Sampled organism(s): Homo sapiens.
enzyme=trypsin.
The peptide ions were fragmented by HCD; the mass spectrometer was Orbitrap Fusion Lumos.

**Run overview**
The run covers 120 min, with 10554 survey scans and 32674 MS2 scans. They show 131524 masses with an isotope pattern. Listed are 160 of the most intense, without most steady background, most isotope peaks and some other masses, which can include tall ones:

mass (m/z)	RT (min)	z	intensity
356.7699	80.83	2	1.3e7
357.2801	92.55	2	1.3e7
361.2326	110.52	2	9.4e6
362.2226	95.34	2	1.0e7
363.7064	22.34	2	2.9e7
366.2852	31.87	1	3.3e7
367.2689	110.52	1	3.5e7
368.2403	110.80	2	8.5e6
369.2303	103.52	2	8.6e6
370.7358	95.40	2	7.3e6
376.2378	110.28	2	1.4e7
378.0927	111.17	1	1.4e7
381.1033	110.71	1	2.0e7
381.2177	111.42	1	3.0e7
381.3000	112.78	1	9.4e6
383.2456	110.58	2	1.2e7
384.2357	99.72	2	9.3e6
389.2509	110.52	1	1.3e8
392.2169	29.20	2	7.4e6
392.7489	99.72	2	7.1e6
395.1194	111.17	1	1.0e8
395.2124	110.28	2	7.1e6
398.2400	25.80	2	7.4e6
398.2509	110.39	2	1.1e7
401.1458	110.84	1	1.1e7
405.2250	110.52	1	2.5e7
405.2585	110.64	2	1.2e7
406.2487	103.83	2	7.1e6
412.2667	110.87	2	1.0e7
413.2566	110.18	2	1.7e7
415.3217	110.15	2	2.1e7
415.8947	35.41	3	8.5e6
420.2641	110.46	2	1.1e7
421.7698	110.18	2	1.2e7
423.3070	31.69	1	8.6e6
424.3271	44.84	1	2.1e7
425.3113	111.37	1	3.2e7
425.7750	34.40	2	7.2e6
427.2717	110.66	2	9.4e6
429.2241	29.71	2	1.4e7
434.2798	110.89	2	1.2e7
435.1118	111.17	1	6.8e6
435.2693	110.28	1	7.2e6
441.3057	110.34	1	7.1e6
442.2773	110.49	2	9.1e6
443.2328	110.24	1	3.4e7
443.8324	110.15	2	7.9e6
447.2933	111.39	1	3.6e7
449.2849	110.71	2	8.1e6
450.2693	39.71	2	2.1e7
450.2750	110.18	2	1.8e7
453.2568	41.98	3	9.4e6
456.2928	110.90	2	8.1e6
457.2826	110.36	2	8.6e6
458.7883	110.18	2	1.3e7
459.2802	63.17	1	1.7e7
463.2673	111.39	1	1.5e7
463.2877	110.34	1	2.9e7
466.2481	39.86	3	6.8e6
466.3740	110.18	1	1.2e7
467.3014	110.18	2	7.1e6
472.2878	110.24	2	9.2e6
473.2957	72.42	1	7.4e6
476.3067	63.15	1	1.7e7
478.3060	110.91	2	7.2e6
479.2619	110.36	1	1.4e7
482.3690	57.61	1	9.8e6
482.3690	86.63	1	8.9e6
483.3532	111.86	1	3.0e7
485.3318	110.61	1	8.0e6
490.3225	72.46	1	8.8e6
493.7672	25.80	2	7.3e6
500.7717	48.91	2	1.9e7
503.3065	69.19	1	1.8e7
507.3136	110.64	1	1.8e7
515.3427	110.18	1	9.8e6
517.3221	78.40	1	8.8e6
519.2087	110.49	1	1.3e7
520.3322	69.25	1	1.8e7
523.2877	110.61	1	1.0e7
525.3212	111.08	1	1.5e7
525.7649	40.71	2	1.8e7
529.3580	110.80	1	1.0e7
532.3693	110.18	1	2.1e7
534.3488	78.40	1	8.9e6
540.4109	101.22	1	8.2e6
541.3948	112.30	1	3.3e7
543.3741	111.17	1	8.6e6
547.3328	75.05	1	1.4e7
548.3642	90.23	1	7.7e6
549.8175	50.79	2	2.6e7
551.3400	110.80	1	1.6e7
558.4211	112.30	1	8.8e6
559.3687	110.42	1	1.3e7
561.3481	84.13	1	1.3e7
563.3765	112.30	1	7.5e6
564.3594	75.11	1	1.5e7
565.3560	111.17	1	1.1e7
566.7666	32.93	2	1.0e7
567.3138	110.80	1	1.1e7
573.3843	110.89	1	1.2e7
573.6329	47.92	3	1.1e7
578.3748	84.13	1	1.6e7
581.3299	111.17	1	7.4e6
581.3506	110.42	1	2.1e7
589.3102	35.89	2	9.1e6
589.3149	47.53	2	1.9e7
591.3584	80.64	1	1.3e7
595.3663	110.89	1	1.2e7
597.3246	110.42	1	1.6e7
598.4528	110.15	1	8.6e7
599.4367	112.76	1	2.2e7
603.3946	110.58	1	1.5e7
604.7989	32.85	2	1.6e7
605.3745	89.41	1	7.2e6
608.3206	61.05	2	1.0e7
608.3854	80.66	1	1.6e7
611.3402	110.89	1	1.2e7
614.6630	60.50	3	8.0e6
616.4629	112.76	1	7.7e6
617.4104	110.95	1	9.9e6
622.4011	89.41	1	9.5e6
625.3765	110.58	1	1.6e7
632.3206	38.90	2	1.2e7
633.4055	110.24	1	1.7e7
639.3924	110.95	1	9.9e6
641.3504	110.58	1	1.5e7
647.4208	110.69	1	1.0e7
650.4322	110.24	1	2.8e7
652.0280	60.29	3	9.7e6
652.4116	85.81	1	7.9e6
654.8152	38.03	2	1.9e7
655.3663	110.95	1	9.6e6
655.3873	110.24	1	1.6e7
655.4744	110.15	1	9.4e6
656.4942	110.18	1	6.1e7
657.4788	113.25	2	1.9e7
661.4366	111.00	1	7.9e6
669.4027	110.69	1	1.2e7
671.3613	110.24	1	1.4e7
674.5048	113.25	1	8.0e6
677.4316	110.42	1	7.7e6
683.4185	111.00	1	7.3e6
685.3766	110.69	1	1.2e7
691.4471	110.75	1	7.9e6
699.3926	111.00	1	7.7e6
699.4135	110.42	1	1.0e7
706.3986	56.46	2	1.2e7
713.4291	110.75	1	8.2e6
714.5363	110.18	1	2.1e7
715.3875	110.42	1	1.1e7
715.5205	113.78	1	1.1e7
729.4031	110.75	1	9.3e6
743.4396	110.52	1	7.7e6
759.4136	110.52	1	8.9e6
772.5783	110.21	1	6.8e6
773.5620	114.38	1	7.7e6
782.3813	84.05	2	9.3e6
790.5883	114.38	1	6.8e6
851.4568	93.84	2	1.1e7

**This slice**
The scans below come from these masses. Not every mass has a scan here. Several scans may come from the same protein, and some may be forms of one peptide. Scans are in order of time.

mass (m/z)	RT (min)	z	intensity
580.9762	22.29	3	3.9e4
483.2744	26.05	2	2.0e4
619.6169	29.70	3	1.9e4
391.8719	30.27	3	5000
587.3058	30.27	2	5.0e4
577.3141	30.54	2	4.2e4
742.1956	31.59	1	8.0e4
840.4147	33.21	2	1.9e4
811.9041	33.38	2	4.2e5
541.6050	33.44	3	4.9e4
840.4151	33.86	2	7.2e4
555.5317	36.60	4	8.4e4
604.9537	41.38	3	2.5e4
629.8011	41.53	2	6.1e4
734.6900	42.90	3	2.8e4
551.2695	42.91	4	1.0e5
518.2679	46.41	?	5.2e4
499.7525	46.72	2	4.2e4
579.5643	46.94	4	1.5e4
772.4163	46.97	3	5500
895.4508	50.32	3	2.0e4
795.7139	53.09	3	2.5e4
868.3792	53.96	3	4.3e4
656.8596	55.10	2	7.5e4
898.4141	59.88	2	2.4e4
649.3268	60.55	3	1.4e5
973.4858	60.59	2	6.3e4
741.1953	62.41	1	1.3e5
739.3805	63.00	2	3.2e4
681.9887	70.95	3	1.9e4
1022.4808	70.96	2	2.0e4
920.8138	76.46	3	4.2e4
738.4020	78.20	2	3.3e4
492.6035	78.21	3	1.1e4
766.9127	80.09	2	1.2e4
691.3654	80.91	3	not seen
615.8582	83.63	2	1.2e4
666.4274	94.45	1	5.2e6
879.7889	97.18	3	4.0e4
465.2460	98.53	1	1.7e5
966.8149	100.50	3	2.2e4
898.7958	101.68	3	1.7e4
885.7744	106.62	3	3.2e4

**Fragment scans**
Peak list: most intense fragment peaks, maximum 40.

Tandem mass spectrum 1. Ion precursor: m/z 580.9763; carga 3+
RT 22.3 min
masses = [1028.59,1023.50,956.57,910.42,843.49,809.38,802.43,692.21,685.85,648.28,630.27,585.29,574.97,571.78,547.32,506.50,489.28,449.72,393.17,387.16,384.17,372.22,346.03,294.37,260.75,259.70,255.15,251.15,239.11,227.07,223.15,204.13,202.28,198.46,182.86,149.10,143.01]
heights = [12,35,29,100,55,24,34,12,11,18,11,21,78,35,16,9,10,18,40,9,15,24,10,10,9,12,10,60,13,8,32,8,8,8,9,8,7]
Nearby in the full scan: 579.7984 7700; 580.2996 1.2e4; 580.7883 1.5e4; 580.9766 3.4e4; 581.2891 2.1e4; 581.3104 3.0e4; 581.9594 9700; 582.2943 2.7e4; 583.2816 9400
Peak identities:
ion	m/z
parent-H2O+++	574.97
int. HL	251.15
y9	843.49
b7++	393.17
y16++	802.43
int. HL-CO	223.15
y10	956.57
y4	372.22
b11++	585.29
b8++	449.72
b6	648.28
y11++	547.32
b7-H2O++	384.17
b2	239.11
b6-H2O	630.27
y2	204.13
Match: HTANSHHLSALVTPAGK [secure, 99%]
Protein: Lysosome-associated membrane glycoprotein 5 (LAMP5, Q9UJQ1)

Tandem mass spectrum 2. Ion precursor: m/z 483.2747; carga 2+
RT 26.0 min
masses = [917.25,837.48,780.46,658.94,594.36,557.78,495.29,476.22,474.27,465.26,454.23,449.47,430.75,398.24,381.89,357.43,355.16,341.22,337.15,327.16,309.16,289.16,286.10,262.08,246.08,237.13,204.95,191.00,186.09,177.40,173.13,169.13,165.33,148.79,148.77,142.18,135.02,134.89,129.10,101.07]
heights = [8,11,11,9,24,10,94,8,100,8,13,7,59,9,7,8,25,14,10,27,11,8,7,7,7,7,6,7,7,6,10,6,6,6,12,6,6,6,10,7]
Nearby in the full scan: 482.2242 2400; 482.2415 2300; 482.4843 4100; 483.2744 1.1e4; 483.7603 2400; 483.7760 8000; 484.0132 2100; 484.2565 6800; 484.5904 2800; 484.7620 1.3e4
Peak identities:
ion	m/z
parent-H2O++	474.27
y5	495.29
b4-NH3	355.16
y6	594.36
y3	341.22
b5-NH3	454.23
y8	780.46
y9	837.48
y1-H2O	129.10
y4	398.24
b2	186.09
a1	101.07
Match: QGSVVPGPPK [secure, 99%]
Protein: Microtubule-associated protein 6 (MAP6, Q96JE9)

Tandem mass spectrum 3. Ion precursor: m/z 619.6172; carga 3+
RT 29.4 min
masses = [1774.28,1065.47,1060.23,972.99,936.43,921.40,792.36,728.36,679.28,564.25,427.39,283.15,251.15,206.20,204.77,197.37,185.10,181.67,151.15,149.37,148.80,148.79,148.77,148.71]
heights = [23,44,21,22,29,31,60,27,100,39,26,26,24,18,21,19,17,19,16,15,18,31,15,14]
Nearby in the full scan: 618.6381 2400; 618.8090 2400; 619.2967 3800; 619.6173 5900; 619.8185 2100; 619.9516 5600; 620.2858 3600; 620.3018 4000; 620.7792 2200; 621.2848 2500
Peak identities:
ion	m/z
y5	679.28
y6	792.36
b9	1065.47
y4	564.25
y7	921.40
b8	936.43
y6-CH4SO	728.36
Match: TDKTM(+15.99)TELEIDM(+15.99)NQR [probable, 90%]
Protein: Ubiquitin carboxyl-terminal hydrolase 5 (USP5, P45974)

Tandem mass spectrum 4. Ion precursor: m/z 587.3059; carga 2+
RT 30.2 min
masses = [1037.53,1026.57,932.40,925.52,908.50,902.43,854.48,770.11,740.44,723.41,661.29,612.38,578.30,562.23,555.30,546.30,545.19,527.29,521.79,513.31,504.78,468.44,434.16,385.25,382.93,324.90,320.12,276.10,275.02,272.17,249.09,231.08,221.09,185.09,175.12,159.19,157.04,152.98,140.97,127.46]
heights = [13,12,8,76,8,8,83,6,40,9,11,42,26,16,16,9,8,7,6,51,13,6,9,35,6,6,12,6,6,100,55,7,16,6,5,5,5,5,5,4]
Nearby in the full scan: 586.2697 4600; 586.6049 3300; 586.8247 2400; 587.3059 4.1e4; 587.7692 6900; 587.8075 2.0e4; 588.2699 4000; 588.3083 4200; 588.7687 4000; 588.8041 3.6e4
Peak identities:
ion	m/z
y2	272.17
y7	854.48
y8	925.52
b2	249.09
y4	513.31
y5	612.38
y6	740.44
y3	385.25
parent-H2O++	578.30
a2	221.09
parent-CH4SO++	555.30
b5	562.23
y9-H2O++	504.78
b3	320.12
b6	661.29
y6-NH3	723.41
b4	434.16
y8-NH3	908.50
b5-NH3	545.19
b8	902.43
b2-H2O	231.08
b2-CH4SO	185.09
y1	175.12
Match: M(+15.99)TANQVQIPR [secure, 99%]
Protein: Lysosome-associated membrane glycoprotein 5 (LAMP5, Q9UJQ1)

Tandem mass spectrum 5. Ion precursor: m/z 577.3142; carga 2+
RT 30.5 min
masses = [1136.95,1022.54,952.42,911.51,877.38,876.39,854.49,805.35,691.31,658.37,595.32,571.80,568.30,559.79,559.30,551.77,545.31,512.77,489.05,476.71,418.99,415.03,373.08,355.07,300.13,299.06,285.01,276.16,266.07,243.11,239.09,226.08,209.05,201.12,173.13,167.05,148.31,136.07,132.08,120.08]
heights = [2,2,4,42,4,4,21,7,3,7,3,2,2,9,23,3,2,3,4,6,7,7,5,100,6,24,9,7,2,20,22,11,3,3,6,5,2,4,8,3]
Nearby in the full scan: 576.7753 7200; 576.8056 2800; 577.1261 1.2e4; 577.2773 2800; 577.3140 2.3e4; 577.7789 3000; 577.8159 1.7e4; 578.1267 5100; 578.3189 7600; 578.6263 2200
Peak identities:
ion	m/z
y9	911.51
y5	559.30
y8	854.49
b2	243.11
b2-NH3	226.08
y6	658.37
b3	300.13
b6	595.32
y10-NH3	1022.54
Match: NQGPVVPESVK [probable, 90%]
Protein: Microtubule-associated protein 6 (MAP6, Q96JE9)

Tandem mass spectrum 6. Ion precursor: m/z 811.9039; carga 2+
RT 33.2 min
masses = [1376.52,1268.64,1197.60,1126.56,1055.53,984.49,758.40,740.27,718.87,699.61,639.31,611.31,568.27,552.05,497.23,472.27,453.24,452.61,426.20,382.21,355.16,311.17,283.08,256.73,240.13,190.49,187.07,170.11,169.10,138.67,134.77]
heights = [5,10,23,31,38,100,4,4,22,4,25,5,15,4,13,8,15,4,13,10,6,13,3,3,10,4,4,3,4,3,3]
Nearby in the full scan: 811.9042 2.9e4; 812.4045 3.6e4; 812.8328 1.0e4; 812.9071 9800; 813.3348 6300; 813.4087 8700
Peak identities:
ion	m/z
y10	984.49
y11	1055.53
y12	1126.56
b8	639.31
y13	1197.60
y16++	718.87
int. PAAAAA	453.24
b7	568.27
b6	497.23
b5	426.20
int. PAAA	311.17
int. PAA	240.13
int. PAAAA	382.21
y14	1268.64
y4	472.27
b4	355.16
a8	611.31
y8	758.40
b2	187.07
int. PA	169.10
Match: GEPAAAAAPEAGASPVEK [probable, 90%]
Protein: Myristoylated alanine-rich C-kinase substrate (MARCKS, P29966)

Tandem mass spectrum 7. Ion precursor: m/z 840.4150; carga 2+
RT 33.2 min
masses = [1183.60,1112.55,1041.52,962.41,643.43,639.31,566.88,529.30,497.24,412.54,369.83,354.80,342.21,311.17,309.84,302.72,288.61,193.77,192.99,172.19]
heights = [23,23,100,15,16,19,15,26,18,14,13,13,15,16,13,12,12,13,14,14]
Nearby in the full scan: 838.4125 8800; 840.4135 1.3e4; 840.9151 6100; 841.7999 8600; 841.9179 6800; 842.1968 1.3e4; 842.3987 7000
Peak identities:
ion	m/z
y10	1041.52
y4	529.30
y11	1112.55
y12	1183.60
b8	639.31
b6	497.24
int. PAAA	311.17
Match: GEPAAAAAPEAGASPVE(+57.02)K [outside chance, 35%]
Protein: Myristoylated alanine-rich C-kinase substrate (MARCKS, P29966), if the peptide is right

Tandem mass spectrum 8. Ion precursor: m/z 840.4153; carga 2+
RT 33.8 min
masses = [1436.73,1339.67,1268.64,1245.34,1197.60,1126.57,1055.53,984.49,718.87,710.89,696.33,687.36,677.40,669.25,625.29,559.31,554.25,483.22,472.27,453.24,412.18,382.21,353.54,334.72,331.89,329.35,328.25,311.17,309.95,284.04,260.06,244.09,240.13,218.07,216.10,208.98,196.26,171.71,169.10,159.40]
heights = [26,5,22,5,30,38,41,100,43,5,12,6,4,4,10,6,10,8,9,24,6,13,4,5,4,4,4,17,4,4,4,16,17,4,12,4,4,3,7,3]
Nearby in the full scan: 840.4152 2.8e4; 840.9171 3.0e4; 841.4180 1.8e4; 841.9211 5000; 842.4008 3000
Against scan 6, the neutral mass is about 57.02 Da heavier. Recurring here: scan 6's y4, y10, y11, y12, y13, y14 and y16++. Shifted by that mass: that scan's b2 to 244.09, b4 to 412.18, b5 to 483.22, b6 to 554.25, b7 to 625.29.
Peak identities:
ion	m/z
y10	984.49
y16++	718.87
y11	1055.53
y12	1126.57
y13	1197.60
y16	1436.73
int. PAAAAA	453.24
y14	1268.64
int. PAA	240.13
int. PAAA	311.17
b2	244.09
int. PAAAA	382.21
b8	696.33
a2	216.10
b7	625.29
b6	554.25
y4	472.27
b5	483.22
int. PA	169.10
y7	687.36
y5	559.31
b4	412.18
y15	1339.67
Match: (+57.02)-GEPAAAAAPEAGASPVEK [uncertain, 60%]; alternatively GE(+57.02)PAAAAAPEAGASPVEK [outside chance, 10%]
Protein: Myristoylated alanine-rich C-kinase substrate (MARCKS, P29966), if the peptide is right

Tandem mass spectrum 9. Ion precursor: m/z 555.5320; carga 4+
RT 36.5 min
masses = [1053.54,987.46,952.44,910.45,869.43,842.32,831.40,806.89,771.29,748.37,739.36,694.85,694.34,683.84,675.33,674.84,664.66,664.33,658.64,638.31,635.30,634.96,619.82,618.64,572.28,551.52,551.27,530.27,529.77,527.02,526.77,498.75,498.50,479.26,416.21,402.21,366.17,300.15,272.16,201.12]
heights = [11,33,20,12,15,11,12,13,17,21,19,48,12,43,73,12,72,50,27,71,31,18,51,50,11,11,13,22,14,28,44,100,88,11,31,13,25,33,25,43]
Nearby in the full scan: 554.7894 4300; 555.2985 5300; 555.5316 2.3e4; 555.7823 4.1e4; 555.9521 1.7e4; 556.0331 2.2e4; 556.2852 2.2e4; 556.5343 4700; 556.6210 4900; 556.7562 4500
Peak identities:
ion	m/z
y17++++ isotope	498.75
y17++++	498.50
y17+++ isotope	664.66
y11++	638.31
y17+++	664.33
y16+++	618.64
y12++	694.85
y18++++	526.77
a2	201.12
b17++	987.46
int. VEA	300.15
b16+++ isotope	635.30
b7++	416.21
y18++++ isotope	527.02
b17+++	658.64
b3	366.17
y9++	530.27
b16+++	634.96
parent-NH3++++	551.27
y14++	806.89
b6	694.34
b7	831.40
b4	479.26
parent-NH3++++ isotope	551.52
Match: DLHIQSHISENRDEVEAVK [secure, 99%]
Protein: Guanine deaminase (GDA, Q9Y2T3)

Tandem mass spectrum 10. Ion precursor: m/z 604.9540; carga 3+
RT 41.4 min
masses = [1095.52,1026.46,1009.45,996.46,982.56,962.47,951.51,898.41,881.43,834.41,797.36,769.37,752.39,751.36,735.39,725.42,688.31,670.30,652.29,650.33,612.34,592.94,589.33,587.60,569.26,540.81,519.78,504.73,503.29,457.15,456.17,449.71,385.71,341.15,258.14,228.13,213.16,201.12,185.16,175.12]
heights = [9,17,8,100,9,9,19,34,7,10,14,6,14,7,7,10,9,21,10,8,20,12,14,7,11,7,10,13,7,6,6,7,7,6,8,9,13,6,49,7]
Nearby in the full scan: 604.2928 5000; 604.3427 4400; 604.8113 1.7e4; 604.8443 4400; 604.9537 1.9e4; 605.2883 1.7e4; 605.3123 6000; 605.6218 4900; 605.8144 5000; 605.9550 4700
Peak identities:
ion	m/z
y7	898.41
b6-H2O	670.30
y8	1026.46
y6	797.36
y8-H2O++	504.73
b5-H2O	569.26
y7-CH4SO	834.41
b6	688.31
y8-CH4SO	962.47
y8-NH3	1009.45
y5	650.33
y1	175.12
y7++	449.71
y4	503.29
b4-NH3	457.15
b7-H2O	769.37
b4-H2O	456.17
Match: QEESITVQTM(+15.99)M(+15.99)NTLR [secure, 99%]
Protein: Secernin-1 (SCRN1, Q12765)
Likely co-fragmented peptide: LVDEYSLNAGK, 2+, precursor 604.81. Ions: b2 213.16, y6 589.33, y7 752.39, y8 881.43, y9 996.46, y10 1095.52

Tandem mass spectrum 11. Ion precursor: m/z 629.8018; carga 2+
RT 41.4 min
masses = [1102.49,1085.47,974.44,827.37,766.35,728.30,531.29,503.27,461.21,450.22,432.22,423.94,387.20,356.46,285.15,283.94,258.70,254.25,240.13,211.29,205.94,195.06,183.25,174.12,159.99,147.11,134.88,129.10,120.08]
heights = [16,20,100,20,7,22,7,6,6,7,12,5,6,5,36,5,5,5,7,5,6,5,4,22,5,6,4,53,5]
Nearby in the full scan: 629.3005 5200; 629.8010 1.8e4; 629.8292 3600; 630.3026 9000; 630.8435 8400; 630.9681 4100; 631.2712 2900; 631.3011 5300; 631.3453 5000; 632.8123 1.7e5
Peak identities:
ion	m/z
y8	974.44
a1	129.10
b2	285.15
y6	728.30
y7	827.37
y9-NH3	1085.47
y9	1102.49
b3	432.22
b4	531.29
y4	450.22
y1	147.11
Imm-F	120.08
Match: (+57.02)-VQFVYDSSEK [probable, 85%]
Protein: Lysosome-associated membrane glycoprotein 5 (LAMP5, Q9UJQ1)

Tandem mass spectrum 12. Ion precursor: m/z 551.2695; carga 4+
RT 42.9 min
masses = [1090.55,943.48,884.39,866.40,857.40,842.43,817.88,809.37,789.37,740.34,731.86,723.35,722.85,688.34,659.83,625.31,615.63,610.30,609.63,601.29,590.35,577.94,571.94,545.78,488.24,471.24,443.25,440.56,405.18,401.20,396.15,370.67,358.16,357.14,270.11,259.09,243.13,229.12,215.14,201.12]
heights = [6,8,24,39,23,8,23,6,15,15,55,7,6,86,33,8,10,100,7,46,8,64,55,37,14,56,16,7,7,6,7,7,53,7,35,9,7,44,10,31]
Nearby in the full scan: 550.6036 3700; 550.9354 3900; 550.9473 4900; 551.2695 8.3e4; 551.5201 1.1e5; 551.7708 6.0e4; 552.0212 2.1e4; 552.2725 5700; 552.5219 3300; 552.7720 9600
Peak identities:
ion	m/z
y10++	610.30
y12++	688.34
y16+++	577.94
b4	471.24
y13++	731.86
b3	358.16
y10-H2O++	601.29
b2	229.12
y16++	866.40
y9++	545.78
int. PGD	270.11
y11++	659.83
a2	201.12
b9	884.39
y15++	817.88
y16-H2O++	857.40
a4	443.25
b7	740.34
y14++	789.37
y13+++	488.24
int. EL-CO	215.14
y17+++	615.63
int. EE	259.09
b6	625.31
y8	943.48
y7	842.43
y5	590.35
int. PGDS	357.14
y13-NH3++	723.35
int. EL	243.13
y9	1090.55
y13-H2O++	722.85
Match: VEELPGDSGVEFTHDESVKK [secure, 99%]
Protein: F-box only protein 2 (FBXO2, Q9UK22)

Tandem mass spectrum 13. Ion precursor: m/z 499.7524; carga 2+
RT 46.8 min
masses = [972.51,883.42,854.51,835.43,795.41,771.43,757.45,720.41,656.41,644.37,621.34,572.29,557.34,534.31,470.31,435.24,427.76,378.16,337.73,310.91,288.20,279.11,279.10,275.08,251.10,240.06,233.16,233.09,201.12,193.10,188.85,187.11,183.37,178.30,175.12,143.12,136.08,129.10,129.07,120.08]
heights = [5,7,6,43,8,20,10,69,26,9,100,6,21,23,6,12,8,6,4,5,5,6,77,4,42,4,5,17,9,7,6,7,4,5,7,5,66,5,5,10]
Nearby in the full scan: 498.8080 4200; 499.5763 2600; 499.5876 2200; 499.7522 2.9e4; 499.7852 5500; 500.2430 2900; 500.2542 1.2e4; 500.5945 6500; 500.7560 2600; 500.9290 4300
Peak identities:
ion	m/z
y5	621.34
b2	279.10
y6	720.41
Imm-Y	136.08
y7	835.43
a2	251.10
y6-CH4SO	656.41
y4	534.31
y5-CH4SO	557.34
y7-CH4SO	771.43
y3	435.24
int. VS	187.11
y1	175.12
b3	378.16
y4-CH4SO	470.31
y2	288.20
Match: YDVSVM(+15.99)LR [secure, 99%]
Protein: Sodium channel regulatory subunit beta-2 (SCN2B, O60939)

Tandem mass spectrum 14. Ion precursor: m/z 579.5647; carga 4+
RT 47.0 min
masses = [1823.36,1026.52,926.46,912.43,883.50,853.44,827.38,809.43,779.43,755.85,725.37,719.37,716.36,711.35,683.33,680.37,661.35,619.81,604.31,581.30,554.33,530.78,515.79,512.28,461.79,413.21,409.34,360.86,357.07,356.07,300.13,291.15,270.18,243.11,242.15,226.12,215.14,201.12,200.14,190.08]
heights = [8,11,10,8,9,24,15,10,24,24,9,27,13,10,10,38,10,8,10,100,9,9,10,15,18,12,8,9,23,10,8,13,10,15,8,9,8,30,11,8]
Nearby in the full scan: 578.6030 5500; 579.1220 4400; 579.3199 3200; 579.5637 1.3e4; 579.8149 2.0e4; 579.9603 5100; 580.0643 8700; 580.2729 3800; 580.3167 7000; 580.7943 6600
Peak identities:
ion	m/z
y5	581.30
y6	680.37
y2-NH3	201.12
b14++	719.37
y7	779.43
b5	512.28
b2	243.11
y5++	291.15
b4	413.21
y2-H2O	200.14
y15++	809.43
int. PVKDQD	683.33
int. GLV	270.18
b3	300.13
Match: NQGLVVSGPVKDQDVVVPEHAK [probable, 90%]
Protein: Microtubule-associated protein 6 (MAP6, Q96JE9)

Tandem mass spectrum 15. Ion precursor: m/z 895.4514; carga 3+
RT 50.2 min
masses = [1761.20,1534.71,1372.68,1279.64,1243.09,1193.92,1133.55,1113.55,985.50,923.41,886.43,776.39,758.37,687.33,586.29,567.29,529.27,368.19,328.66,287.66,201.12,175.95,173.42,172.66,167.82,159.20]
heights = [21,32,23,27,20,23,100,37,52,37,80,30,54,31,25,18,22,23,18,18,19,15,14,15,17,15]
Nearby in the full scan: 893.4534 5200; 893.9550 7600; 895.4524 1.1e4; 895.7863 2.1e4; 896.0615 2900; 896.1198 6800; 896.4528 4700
Peak identities:
ion	m/z
b11	1133.55
y9	886.43
y8	758.37
y10	985.50
y11	1113.55
b9	923.41
y7	687.33
y16++	776.39
y6	586.29
int. PAAQ	368.19
b14	1372.68
y5	529.27
b11++	567.29
Match: AEGLGHEQTPLPAAQAQVQATGPEAGR [probable, 90%]
Protein: Microtubule-associated protein 6 (MAP6, Q96JE9)

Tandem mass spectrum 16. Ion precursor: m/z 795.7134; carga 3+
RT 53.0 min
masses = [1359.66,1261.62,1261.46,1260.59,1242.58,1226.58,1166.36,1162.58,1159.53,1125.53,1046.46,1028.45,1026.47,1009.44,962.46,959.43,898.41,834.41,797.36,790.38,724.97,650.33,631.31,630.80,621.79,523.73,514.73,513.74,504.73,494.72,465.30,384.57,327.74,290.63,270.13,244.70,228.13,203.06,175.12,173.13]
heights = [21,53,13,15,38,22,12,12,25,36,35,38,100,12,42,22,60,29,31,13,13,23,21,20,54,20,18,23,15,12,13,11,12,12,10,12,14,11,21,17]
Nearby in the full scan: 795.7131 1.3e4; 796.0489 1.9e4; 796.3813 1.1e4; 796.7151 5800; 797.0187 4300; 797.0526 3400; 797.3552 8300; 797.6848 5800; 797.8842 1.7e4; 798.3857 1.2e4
Compared with scan 10, the neutral mass is about 572.28 Da heavier. Recurring here: that scan's y1, y5, y6, y7 and y8. Shifted by that mass: scan 10's b6 to 1260.59 (b11 here).
Peak identities:
ion	m/z
y8	1026.47
y7	898.41
b11-H2O++	621.79
y16-NH3++	962.46
b9-H2O	1028.45
b11-H2O	1242.58
y9	1125.53
b9	1046.46
y6	797.36
y7-CH4SO	834.41
b10	1159.53
y5	650.33
y8++	513.74
y10	1226.58
b8	959.43
b12	1359.66
y1	175.12
b9++	523.73
b11++	630.80
b9-H2O++	514.73
b11	1260.59
y8-H2O++	504.73
int. VQ	228.13
y10-CH4SO	1162.58
y8-NH3	1009.44
b2	203.06
Match: DSLEKQEESITVQTM(+15.99)M(+15.99)NTLR [secure, 99%]
Protein: Secernin-1 (SCRN1, Q12765)

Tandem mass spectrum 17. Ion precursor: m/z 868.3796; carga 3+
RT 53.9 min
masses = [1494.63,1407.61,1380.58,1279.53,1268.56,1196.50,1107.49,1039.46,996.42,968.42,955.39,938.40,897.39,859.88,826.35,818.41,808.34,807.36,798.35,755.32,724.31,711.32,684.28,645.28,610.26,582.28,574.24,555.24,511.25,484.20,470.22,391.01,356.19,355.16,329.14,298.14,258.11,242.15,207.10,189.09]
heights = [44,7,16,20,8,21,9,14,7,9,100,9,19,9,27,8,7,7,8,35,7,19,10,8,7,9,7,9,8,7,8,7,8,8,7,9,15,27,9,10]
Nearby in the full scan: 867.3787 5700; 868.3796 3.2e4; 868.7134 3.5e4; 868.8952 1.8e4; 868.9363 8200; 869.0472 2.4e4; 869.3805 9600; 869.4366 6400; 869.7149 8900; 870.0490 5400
Peak identities:
ion	m/z
b10	955.39
b8	755.32
b9	826.35
b13	1196.50
int. AEG	258.11
y2-H2O	189.09
b7	684.28
y2	207.10
b3	298.14
b6	555.24
y11	938.40
int. PGSPTA	511.25
int. PAEG	355.16
int. PTAAE	470.22
b9-H2O	808.34
y16	1407.61
y7	610.26
int. GEAA	329.14
int. PAEGE	484.20
Match: EAPAEGEAAEPGSPTAAEGEAASAASSTS [probable, 90%]
Protein: Myristoylated alanine-rich C-kinase substrate (MARCKS, P29966)

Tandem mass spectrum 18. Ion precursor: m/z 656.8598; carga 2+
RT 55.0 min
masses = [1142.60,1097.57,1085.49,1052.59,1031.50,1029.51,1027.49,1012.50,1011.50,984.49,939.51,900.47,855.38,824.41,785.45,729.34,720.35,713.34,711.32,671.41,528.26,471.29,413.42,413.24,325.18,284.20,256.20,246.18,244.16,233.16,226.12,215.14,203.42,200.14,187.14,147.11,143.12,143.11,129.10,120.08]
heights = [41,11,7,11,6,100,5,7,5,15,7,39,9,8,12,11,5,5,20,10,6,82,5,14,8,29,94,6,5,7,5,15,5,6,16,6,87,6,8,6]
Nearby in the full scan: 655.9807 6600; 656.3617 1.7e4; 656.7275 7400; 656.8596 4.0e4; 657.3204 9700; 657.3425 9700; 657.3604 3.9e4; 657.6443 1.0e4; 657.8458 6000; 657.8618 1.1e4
Peak identities:
ion	m/z
y9	1029.51
a2	256.20
a1	143.12
y4	471.29
y10	1142.60
y8	900.47
b2	284.20
b6-H2O	711.32
b3	413.24
y7	785.45
b6	729.34
y6	671.41
int. PQV	325.18
b7-H2O	824.41
y1-H2O	129.10
y1	147.11
y2	246.18
b4	528.26
y9-H2O	1011.50
int. PQ	226.12
Match: (+57.02)-ILEDNSIPQVK [probable, 85%]
Protein: Pyruvate dehydrogenase E1 component subunit beta, mitochondrial (PDHB, P11177)

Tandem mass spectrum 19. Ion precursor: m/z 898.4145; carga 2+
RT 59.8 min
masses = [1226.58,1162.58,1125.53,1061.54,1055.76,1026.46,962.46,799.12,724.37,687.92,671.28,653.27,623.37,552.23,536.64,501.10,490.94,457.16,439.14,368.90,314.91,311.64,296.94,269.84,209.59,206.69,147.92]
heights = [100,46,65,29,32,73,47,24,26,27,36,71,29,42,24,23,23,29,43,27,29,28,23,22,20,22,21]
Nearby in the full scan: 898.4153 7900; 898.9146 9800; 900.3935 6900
Relative to scan 16, this peptide measures about 589.30 Da lighter. The peaks in common include scan 16's y8, y9 and y10. Shifted by that mass: scan 16's b9 to 457.16 (b4 here), b11 to 671.28 (b6 here).
Peak identities:
ion	m/z
y10	1226.58
y8	1026.46
b6-H2O	653.27
y9	1125.53
y8-CH4SO	962.46
y10-CH4SO	1162.58
b4-H2O	439.14
b5-H2O	552.23
b6	671.28
b4	457.16
Match: (-17.03)-QEESITVQTM(+15.99)M(+15.99)NTLR [probable, 90%]
Protein: Secernin-1 (SCRN1, Q12765)

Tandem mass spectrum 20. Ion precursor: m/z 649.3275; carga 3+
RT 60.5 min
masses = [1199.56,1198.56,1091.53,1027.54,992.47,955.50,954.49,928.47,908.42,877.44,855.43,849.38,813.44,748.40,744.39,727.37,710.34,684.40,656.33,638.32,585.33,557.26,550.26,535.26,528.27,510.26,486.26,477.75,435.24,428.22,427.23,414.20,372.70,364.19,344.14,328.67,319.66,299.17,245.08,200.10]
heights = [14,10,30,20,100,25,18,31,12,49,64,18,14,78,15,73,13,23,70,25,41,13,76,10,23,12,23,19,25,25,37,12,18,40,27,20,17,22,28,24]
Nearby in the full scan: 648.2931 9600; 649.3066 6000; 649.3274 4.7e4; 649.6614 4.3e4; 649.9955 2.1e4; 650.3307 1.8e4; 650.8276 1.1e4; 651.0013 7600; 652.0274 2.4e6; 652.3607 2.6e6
Peak identities:
ion	m/z
y8	992.47
y6	748.40
y4	550.26
b6	727.37
b5	656.33
b7	855.43
y7	877.44
y5-CH4SO	585.33
b3	427.23
y8-CH4SO	928.47
y9	1091.53
int. DE	245.08
int. VDE	344.14
b5-H2O	638.32
y3	435.24
int. QA	200.10
b4	528.27
y6-CH4SO	684.40
y4-CH4SO	486.26
b2	299.17
y9-CH4SO	1027.54
b8	954.49
y7-CH4SO	813.44
b10 isotope	1199.56
b6-NH3	710.34
b4-H2O	510.26
int. AQVD	414.20
b10	1198.56
Match: (+57.02)-LQQTQAQVDEVVDIM(+15.99)R [favoured, 65%]
Protein: Vesicle-associated membrane protein 2 (VAMP2, P63027), if the peptide is right

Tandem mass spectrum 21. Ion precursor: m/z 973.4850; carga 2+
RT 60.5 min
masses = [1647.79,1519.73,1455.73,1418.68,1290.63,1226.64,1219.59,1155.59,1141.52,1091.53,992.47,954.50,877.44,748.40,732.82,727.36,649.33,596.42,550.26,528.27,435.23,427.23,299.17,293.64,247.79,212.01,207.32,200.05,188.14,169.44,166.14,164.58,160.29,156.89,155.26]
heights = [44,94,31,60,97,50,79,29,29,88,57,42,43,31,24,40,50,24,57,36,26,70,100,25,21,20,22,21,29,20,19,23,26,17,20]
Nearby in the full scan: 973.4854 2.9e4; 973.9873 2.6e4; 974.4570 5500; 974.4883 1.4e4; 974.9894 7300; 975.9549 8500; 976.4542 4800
Peak identities:
ion	m/z
b2	299.17
y11	1290.63
y13	1519.73
y9	1091.53
y10	1219.59
b3	427.23
y12	1418.68
y4	550.26
y8	992.47
y11-CH4SO	1226.64
y5	649.33
y14	1647.79
y7	877.44
b8	954.50
b6	727.36
b4	528.27
y6	748.40
y13-CH4SO	1455.73
y10-CH4SO	1155.59
y3	435.23
Match: (+57.02)-LQQTQAQVDEVVDIM(+15.99)R [favoured, 75%]
Protein: Vesicle-associated membrane protein 2 (VAMP2, P63027), if the peptide is right

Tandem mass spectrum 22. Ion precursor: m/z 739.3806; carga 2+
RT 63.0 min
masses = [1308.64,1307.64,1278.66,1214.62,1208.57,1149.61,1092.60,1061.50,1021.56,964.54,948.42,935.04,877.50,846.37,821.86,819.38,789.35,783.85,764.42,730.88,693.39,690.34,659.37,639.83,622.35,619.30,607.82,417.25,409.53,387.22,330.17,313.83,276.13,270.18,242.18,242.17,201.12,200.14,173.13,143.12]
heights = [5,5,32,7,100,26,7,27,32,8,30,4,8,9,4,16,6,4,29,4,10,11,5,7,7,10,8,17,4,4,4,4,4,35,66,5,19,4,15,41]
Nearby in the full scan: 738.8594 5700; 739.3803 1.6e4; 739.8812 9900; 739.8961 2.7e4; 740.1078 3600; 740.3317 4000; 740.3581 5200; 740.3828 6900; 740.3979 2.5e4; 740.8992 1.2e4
Peak identities:
ion	m/z
y10	1208.57
a2	242.18
a1	143.12
b2	270.18
y8	948.42
y9	1061.50
b3	417.25
y7	819.38
y6	690.34
y5	619.30
y11 isotope	1308.64
y11	1307.64
b5	659.37
Match: (+57.02)-IVFLEEASQQEK [probable, 85%]
Protein: Guanine deaminase (GDA, Q9Y2T3)

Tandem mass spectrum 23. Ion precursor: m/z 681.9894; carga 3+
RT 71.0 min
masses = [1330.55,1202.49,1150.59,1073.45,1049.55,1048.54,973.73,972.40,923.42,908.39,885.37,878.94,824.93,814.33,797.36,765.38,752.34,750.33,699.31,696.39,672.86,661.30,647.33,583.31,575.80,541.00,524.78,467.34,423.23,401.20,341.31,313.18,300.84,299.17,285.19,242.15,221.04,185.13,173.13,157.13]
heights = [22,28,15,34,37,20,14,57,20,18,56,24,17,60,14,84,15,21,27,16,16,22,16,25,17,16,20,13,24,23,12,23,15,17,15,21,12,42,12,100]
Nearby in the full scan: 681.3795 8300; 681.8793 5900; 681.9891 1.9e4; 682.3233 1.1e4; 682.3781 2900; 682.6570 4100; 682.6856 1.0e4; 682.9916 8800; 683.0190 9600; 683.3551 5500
Peak identities:
ion	m/z
a2	157.13
y6	814.33
y8	972.40
y7	885.37
b2	185.13
y9	1073.45
y10	1202.49
y5	699.31
b6-H2O	583.31
y3	423.23
b4	401.20
y11	1330.55
int. LQ	242.15
y6-CH4SO	750.33
b7-H2O	696.39
Match: AITDLSLQETSADEM(+15.99)TFR [secure, 99%]
Protein: Ermin (ERMN, Q8TAM6)

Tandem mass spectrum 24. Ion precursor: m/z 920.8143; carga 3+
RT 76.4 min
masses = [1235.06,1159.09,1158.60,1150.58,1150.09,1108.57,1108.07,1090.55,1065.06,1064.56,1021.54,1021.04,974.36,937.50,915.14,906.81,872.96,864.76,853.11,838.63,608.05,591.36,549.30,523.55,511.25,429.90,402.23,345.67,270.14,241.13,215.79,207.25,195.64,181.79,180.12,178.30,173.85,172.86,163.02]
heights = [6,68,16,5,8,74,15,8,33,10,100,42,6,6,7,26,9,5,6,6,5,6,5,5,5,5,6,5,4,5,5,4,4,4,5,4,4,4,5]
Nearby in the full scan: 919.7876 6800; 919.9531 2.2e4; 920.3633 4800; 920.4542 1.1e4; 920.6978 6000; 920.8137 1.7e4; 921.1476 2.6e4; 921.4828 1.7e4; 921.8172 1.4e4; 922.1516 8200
Peak identities:
ion	m/z
y20++ isotope	1021.54
y20++	1021.04
y23++	1158.60
y22++	1108.07
y21++	1064.56
y17++	872.96
parent-NH3+++	915.14
y5	591.36
b3-H2O	270.14
Match: VSTR(+0.98)TSSPAQGAEASVSALRPDLGFVR [uncertain, 60%]
Protein: Plasmolipin (PLLP, Q9Y342), if the peptide is right

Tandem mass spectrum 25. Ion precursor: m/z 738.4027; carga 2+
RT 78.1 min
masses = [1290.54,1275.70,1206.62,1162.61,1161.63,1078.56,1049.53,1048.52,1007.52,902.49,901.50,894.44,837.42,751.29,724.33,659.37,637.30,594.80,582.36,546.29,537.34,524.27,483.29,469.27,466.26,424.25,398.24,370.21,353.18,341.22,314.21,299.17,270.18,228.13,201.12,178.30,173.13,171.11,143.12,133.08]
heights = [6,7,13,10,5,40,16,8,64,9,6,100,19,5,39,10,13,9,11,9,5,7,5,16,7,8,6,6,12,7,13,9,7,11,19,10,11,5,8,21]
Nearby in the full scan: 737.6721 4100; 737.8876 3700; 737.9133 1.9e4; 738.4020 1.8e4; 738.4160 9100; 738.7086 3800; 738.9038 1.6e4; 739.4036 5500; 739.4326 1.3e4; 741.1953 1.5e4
Peak identities:
ion	m/z
y8	894.44
y9	1007.52
y10	1078.56
y6	724.33
y7	837.42
int. LS	201.12
b5	469.27
y11	1206.62
y5	637.30
int. LS-CO	173.13
b6	582.36
int. VQ	228.13
int. VQA	299.17
y11-H2O++	594.80
a2	143.12
int. LVQ	341.22
b3	270.18
int. QALG	370.21
b4	398.24
b2	171.11
Match: GLVQALGLSNFNSR [secure, 99%]
Protein: Aldo-keto reductase family 1 member A1 (AKR1A1, P14550)

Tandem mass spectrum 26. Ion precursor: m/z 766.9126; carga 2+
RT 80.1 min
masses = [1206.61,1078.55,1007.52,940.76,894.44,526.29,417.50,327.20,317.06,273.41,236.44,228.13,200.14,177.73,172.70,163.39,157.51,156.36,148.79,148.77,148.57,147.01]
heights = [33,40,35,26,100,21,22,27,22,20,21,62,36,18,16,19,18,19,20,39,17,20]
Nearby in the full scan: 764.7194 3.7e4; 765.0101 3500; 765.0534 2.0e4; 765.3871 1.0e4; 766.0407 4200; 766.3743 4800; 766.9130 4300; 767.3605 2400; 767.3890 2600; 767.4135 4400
Peak identities:
ion	m/z
y8	894.44
b2	228.13
y10	1078.55
a2	200.14
y9	1007.52
y11	1206.61
b3	327.20
b5	526.29
Match: (+57.02)-GLVQALGLSNFNSR [outside chance, 35%]
Protein: Aldo-keto reductase family 1 member A1 (AKR1A1, P14550), if the peptide is right

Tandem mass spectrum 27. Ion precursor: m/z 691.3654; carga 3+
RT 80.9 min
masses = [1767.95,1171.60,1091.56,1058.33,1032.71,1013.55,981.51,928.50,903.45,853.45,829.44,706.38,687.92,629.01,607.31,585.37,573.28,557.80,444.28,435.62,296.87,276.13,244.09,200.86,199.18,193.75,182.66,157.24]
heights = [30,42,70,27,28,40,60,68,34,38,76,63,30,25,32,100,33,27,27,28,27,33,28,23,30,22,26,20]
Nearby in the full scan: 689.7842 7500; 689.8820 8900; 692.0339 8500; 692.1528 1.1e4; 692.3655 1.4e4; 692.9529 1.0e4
Peak identities:
ion	m/z
y5	585.37
y7	829.44
y9	1091.56
y8	928.50
b6	706.38
b8	981.51
b7	853.45
int. FQ	276.13
b5	607.31
int. QD	244.09
Match: IHQDLVFQYVEDPTIVR [probable, 90%]
Protein: Plexin-A4 (PLXNA4, Q9HCM2)

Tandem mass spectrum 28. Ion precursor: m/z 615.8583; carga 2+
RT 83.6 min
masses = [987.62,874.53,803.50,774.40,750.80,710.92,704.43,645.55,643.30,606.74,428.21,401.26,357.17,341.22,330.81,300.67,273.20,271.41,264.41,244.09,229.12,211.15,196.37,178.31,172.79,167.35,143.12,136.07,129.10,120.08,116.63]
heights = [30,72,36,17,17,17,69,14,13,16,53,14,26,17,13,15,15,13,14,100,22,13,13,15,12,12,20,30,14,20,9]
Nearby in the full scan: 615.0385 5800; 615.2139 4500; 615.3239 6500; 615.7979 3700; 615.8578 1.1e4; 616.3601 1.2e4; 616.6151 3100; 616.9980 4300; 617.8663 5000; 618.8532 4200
Peak identities:
ion	m/z
b2	244.09
y8	874.53
y6	704.43
b4	428.21
y7	803.50
y9	987.62
b3	357.17
int. DI	229.12
Imm-F	120.08
y1-H2O	129.10
Match: (+57.02)-ADIAVPLVFTK [outside chance, 35%]
Protein: Microtubule-associated protein 6 (MAP6, Q96JE9), if the peptide is right

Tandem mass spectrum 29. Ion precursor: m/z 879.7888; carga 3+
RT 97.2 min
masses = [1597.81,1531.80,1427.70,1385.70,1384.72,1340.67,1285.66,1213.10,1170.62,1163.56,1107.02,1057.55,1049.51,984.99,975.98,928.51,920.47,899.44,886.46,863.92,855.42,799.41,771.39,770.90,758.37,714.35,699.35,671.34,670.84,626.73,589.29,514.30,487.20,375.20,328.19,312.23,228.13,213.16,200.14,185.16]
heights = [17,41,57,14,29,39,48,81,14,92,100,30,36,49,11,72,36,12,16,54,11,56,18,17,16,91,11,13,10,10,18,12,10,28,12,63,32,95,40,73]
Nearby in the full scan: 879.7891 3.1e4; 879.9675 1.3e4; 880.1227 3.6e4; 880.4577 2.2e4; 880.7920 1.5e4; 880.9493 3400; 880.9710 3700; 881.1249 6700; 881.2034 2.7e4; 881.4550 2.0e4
Peak identities:
ion	m/z
y19++	1107.02
b2	213.16
y20++	1163.56
y12++	714.35
y21++	1213.10
a2	185.16
b3	312.23
y12	1427.70
y14++	799.41
y15++	863.92
y17++	984.99
y11	1340.67
y16++	920.47
y18++	1049.51
y14	1597.81
y13++	770.90
y6	758.37
y7	886.46
y11++ isotope	671.34
y4	514.30
int. VLD	328.19
y17-H2O++	975.98
int. LDEE	487.20
y11++	670.84
Match: LVVLDEELEGISPDELKDELPER [secure, 99%]
Protein: Glia maturation factor beta (GMFB, P60983)

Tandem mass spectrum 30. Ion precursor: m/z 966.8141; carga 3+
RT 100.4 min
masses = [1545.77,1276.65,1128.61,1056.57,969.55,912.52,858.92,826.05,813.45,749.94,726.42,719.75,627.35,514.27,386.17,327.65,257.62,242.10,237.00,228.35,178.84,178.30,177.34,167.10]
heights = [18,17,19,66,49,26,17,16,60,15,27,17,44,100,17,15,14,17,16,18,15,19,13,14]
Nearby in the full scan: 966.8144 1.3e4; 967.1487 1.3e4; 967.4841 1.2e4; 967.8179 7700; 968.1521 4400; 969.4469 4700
Peak identities:
ion	m/z
y4	514.27
y10	1056.57
y7	813.45
y9	969.55
y5	627.35
y6	726.42
y8	912.52
Match: DKASGVC(+57.02)IDSEFFLTTASGVSVLPQNR [probable, 90%]
Protein: Secernin-1 (SCRN1, Q12765)

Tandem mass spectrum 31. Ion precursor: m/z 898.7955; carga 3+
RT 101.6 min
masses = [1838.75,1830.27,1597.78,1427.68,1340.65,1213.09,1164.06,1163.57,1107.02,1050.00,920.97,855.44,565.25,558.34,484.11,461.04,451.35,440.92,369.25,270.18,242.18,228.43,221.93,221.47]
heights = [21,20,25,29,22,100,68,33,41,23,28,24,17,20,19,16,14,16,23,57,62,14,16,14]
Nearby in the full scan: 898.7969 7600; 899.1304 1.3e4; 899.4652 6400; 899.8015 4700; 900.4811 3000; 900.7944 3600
Peak identities:
ion	m/z
y21++	1213.09
y20++ isotope	1164.06
a2	242.18
b2	270.18
y19++	1107.02
y20++	1163.57
y12	1427.68
y14	1597.78
b7	855.44
b3	369.25
y11	1340.65
Match: (+57.02)-LVVLDEELEGISPDELKDELPER [outside chance, 35%]
Protein: Glia maturation factor beta (GMFB, P60983), if the peptide is right

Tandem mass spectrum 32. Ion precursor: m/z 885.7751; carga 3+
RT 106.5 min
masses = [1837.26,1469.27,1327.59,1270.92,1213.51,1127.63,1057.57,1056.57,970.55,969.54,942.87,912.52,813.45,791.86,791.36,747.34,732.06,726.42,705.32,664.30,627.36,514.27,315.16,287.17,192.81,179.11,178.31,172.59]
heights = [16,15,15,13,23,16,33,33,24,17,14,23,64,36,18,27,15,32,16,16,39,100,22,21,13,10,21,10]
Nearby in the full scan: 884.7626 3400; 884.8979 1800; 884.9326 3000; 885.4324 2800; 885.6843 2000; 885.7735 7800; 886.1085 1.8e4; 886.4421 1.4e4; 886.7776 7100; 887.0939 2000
Against scan 30, the neutral mass is about 243.12 Da lighter. Recurring here: that scan's y4, y5, y6, y7, y8, y9 and y10.
Peak identities:
ion	m/z
y4	514.27
y7	813.45
y5	627.36
y10 isotope	1057.57
y10	1056.57
y6	726.42
y8	912.52
b11	1213.51
b4	315.16
a4	287.17
y9	969.54
y11	1127.63
Match: ASGVC(+57.02)IDSEFFLTTASGVSVLPQNR [probable, 90%]
Protein: Secernin-1 (SCRN1, Q12765)

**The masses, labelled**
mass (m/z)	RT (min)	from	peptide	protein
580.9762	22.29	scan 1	HTANSHHLSALVTPAGK	LAMP5
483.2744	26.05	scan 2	QGSVVPGPPK	MAP6
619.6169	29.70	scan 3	TDKTM(+15.99)TELEIDM(+15.99)NQR	USP5
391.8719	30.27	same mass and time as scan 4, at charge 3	M(+15.99)TANQVQIPR	LAMP5
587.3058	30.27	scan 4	M(+15.99)TANQVQIPR	LAMP5
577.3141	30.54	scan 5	NQGPVVPESVK	MAP6
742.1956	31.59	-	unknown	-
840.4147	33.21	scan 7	GEPAAAAAPEAGASPVE(+57.02)K (only a guess)	MARCKS, if the peptide is right
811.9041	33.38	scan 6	GEPAAAAAPEAGASPVEK	MARCKS
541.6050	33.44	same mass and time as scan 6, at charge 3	GEPAAAAAPEAGASPVEK	MARCKS
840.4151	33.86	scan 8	(+57.02)-GEPAAAAAPEAGASPVEK (uncertain)	MARCKS, if the peptide is right
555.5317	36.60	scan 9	DLHIQSHISENRDEVEAVK	GDA
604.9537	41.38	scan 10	QEESITVQTM(+15.99)M(+15.99)NTLR	SCRN1
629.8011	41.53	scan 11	(+57.02)-VQFVYDSSEK	LAMP5
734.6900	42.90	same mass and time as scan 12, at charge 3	VEELPGDSGVEFTHDESVKK	FBXO2
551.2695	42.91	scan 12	VEELPGDSGVEFTHDESVKK	FBXO2
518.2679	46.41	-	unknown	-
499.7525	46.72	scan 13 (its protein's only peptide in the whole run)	YDVSVM(+15.99)LR	SCN2B (rests on one peptide)
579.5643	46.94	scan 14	NQGLVVSGPVKDQDVVVPEHAK	MAP6
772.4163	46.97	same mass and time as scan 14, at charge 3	NQGLVVSGPVKDQDVVVPEHAK	MAP6
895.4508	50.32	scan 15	AEGLGHEQTPLPAAQAQVQATGPEAGR	MAP6
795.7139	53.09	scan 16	DSLEKQEESITVQTM(+15.99)M(+15.99)NTLR	SCRN1
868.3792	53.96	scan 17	EAPAEGEAAEPGSPTAAEGEAASAASSTS	MARCKS
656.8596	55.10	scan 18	(+57.02)-ILEDNSIPQVK	PDHB
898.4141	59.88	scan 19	(-17.03)-QEESITVQTM(+15.99)M(+15.99)NTLR	SCRN1
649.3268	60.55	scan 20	(+57.02)-LQQTQAQVDEVVDIM(+15.99)R (uncertain)	VAMP2, if the peptide is right
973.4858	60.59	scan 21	(+57.02)-LQQTQAQVDEVVDIM(+15.99)R (uncertain)	VAMP2, if the peptide is right
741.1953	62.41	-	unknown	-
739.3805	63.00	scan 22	(+57.02)-IVFLEEASQQEK	GDA
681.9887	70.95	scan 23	AITDLSLQETSADEM(+15.99)TFR	ERMN
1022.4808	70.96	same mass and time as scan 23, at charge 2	AITDLSLQETSADEM(+15.99)TFR	ERMN
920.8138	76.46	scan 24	VSTR(+0.98)TSSPAQGAEASVSALRPDLGFVR (uncertain)	PLLP, if the peptide is right
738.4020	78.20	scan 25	GLVQALGLSNFNSR	AKR1A1
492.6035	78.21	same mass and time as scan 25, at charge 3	GLVQALGLSNFNSR	AKR1A1
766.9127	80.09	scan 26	(+57.02)-GLVQALGLSNFNSR (only a guess)	AKR1A1, if the peptide is right
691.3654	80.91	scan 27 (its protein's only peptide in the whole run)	IHQDLVFQYVEDPTIVR	PLXNA4 (rests on one peptide)
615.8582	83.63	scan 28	(+57.02)-ADIAVPLVFTK (only a guess)	MAP6, if the peptide is right
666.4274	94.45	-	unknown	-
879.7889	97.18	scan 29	LVVLDEELEGISPDELKDELPER	GMFB
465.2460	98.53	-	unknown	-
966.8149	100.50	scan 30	DKASGVC(+57.02)IDSEFFLTTASGVSVLPQNR	SCRN1
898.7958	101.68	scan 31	(+57.02)-LVVLDEELEGISPDELKDELPER (only a guess)	GMFB, if the peptide is right
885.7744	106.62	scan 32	ASGVC(+57.02)IDSEFFLTTASGVSVLPQNR	SCRN1

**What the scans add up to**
- Scans 1, 4 and 11: 3 peptides of Lysosome-associated membrane glycoprotein 5 (LAMP5, Q9UJQ1). These scans cover residues 141-150, 162-178 and 262-271 of its 280 residues.
- Scans 2, 5, 14 and 15: 4 peptides of Microtubule-associated protein 6 (MAP6, Q96JE9). These scans cover residues 251-277, 485-494, 671-692 and 704-714 of its 813 residues. Scan 28 may belong here too.
- Scans 6 and 17: 2 peptides of Myristoylated alanine-rich C-kinase substrate (MARCKS, P29966). These scans cover residues 88-134 of its 332 residues. Scans 7 and 8 may belong here too.
- Scans 9 and 22: 2 peptides of Guanine deaminase (GDA, Q9Y2T3). These scans cover residues 42-53 and 234-252 of its 454 residues.
- Scans 10, 16, 19, 30 and 32: 4 peptides of Secernin-1 (SCRN1, Q12765). These scans cover residues 240-286 of its 414 residues.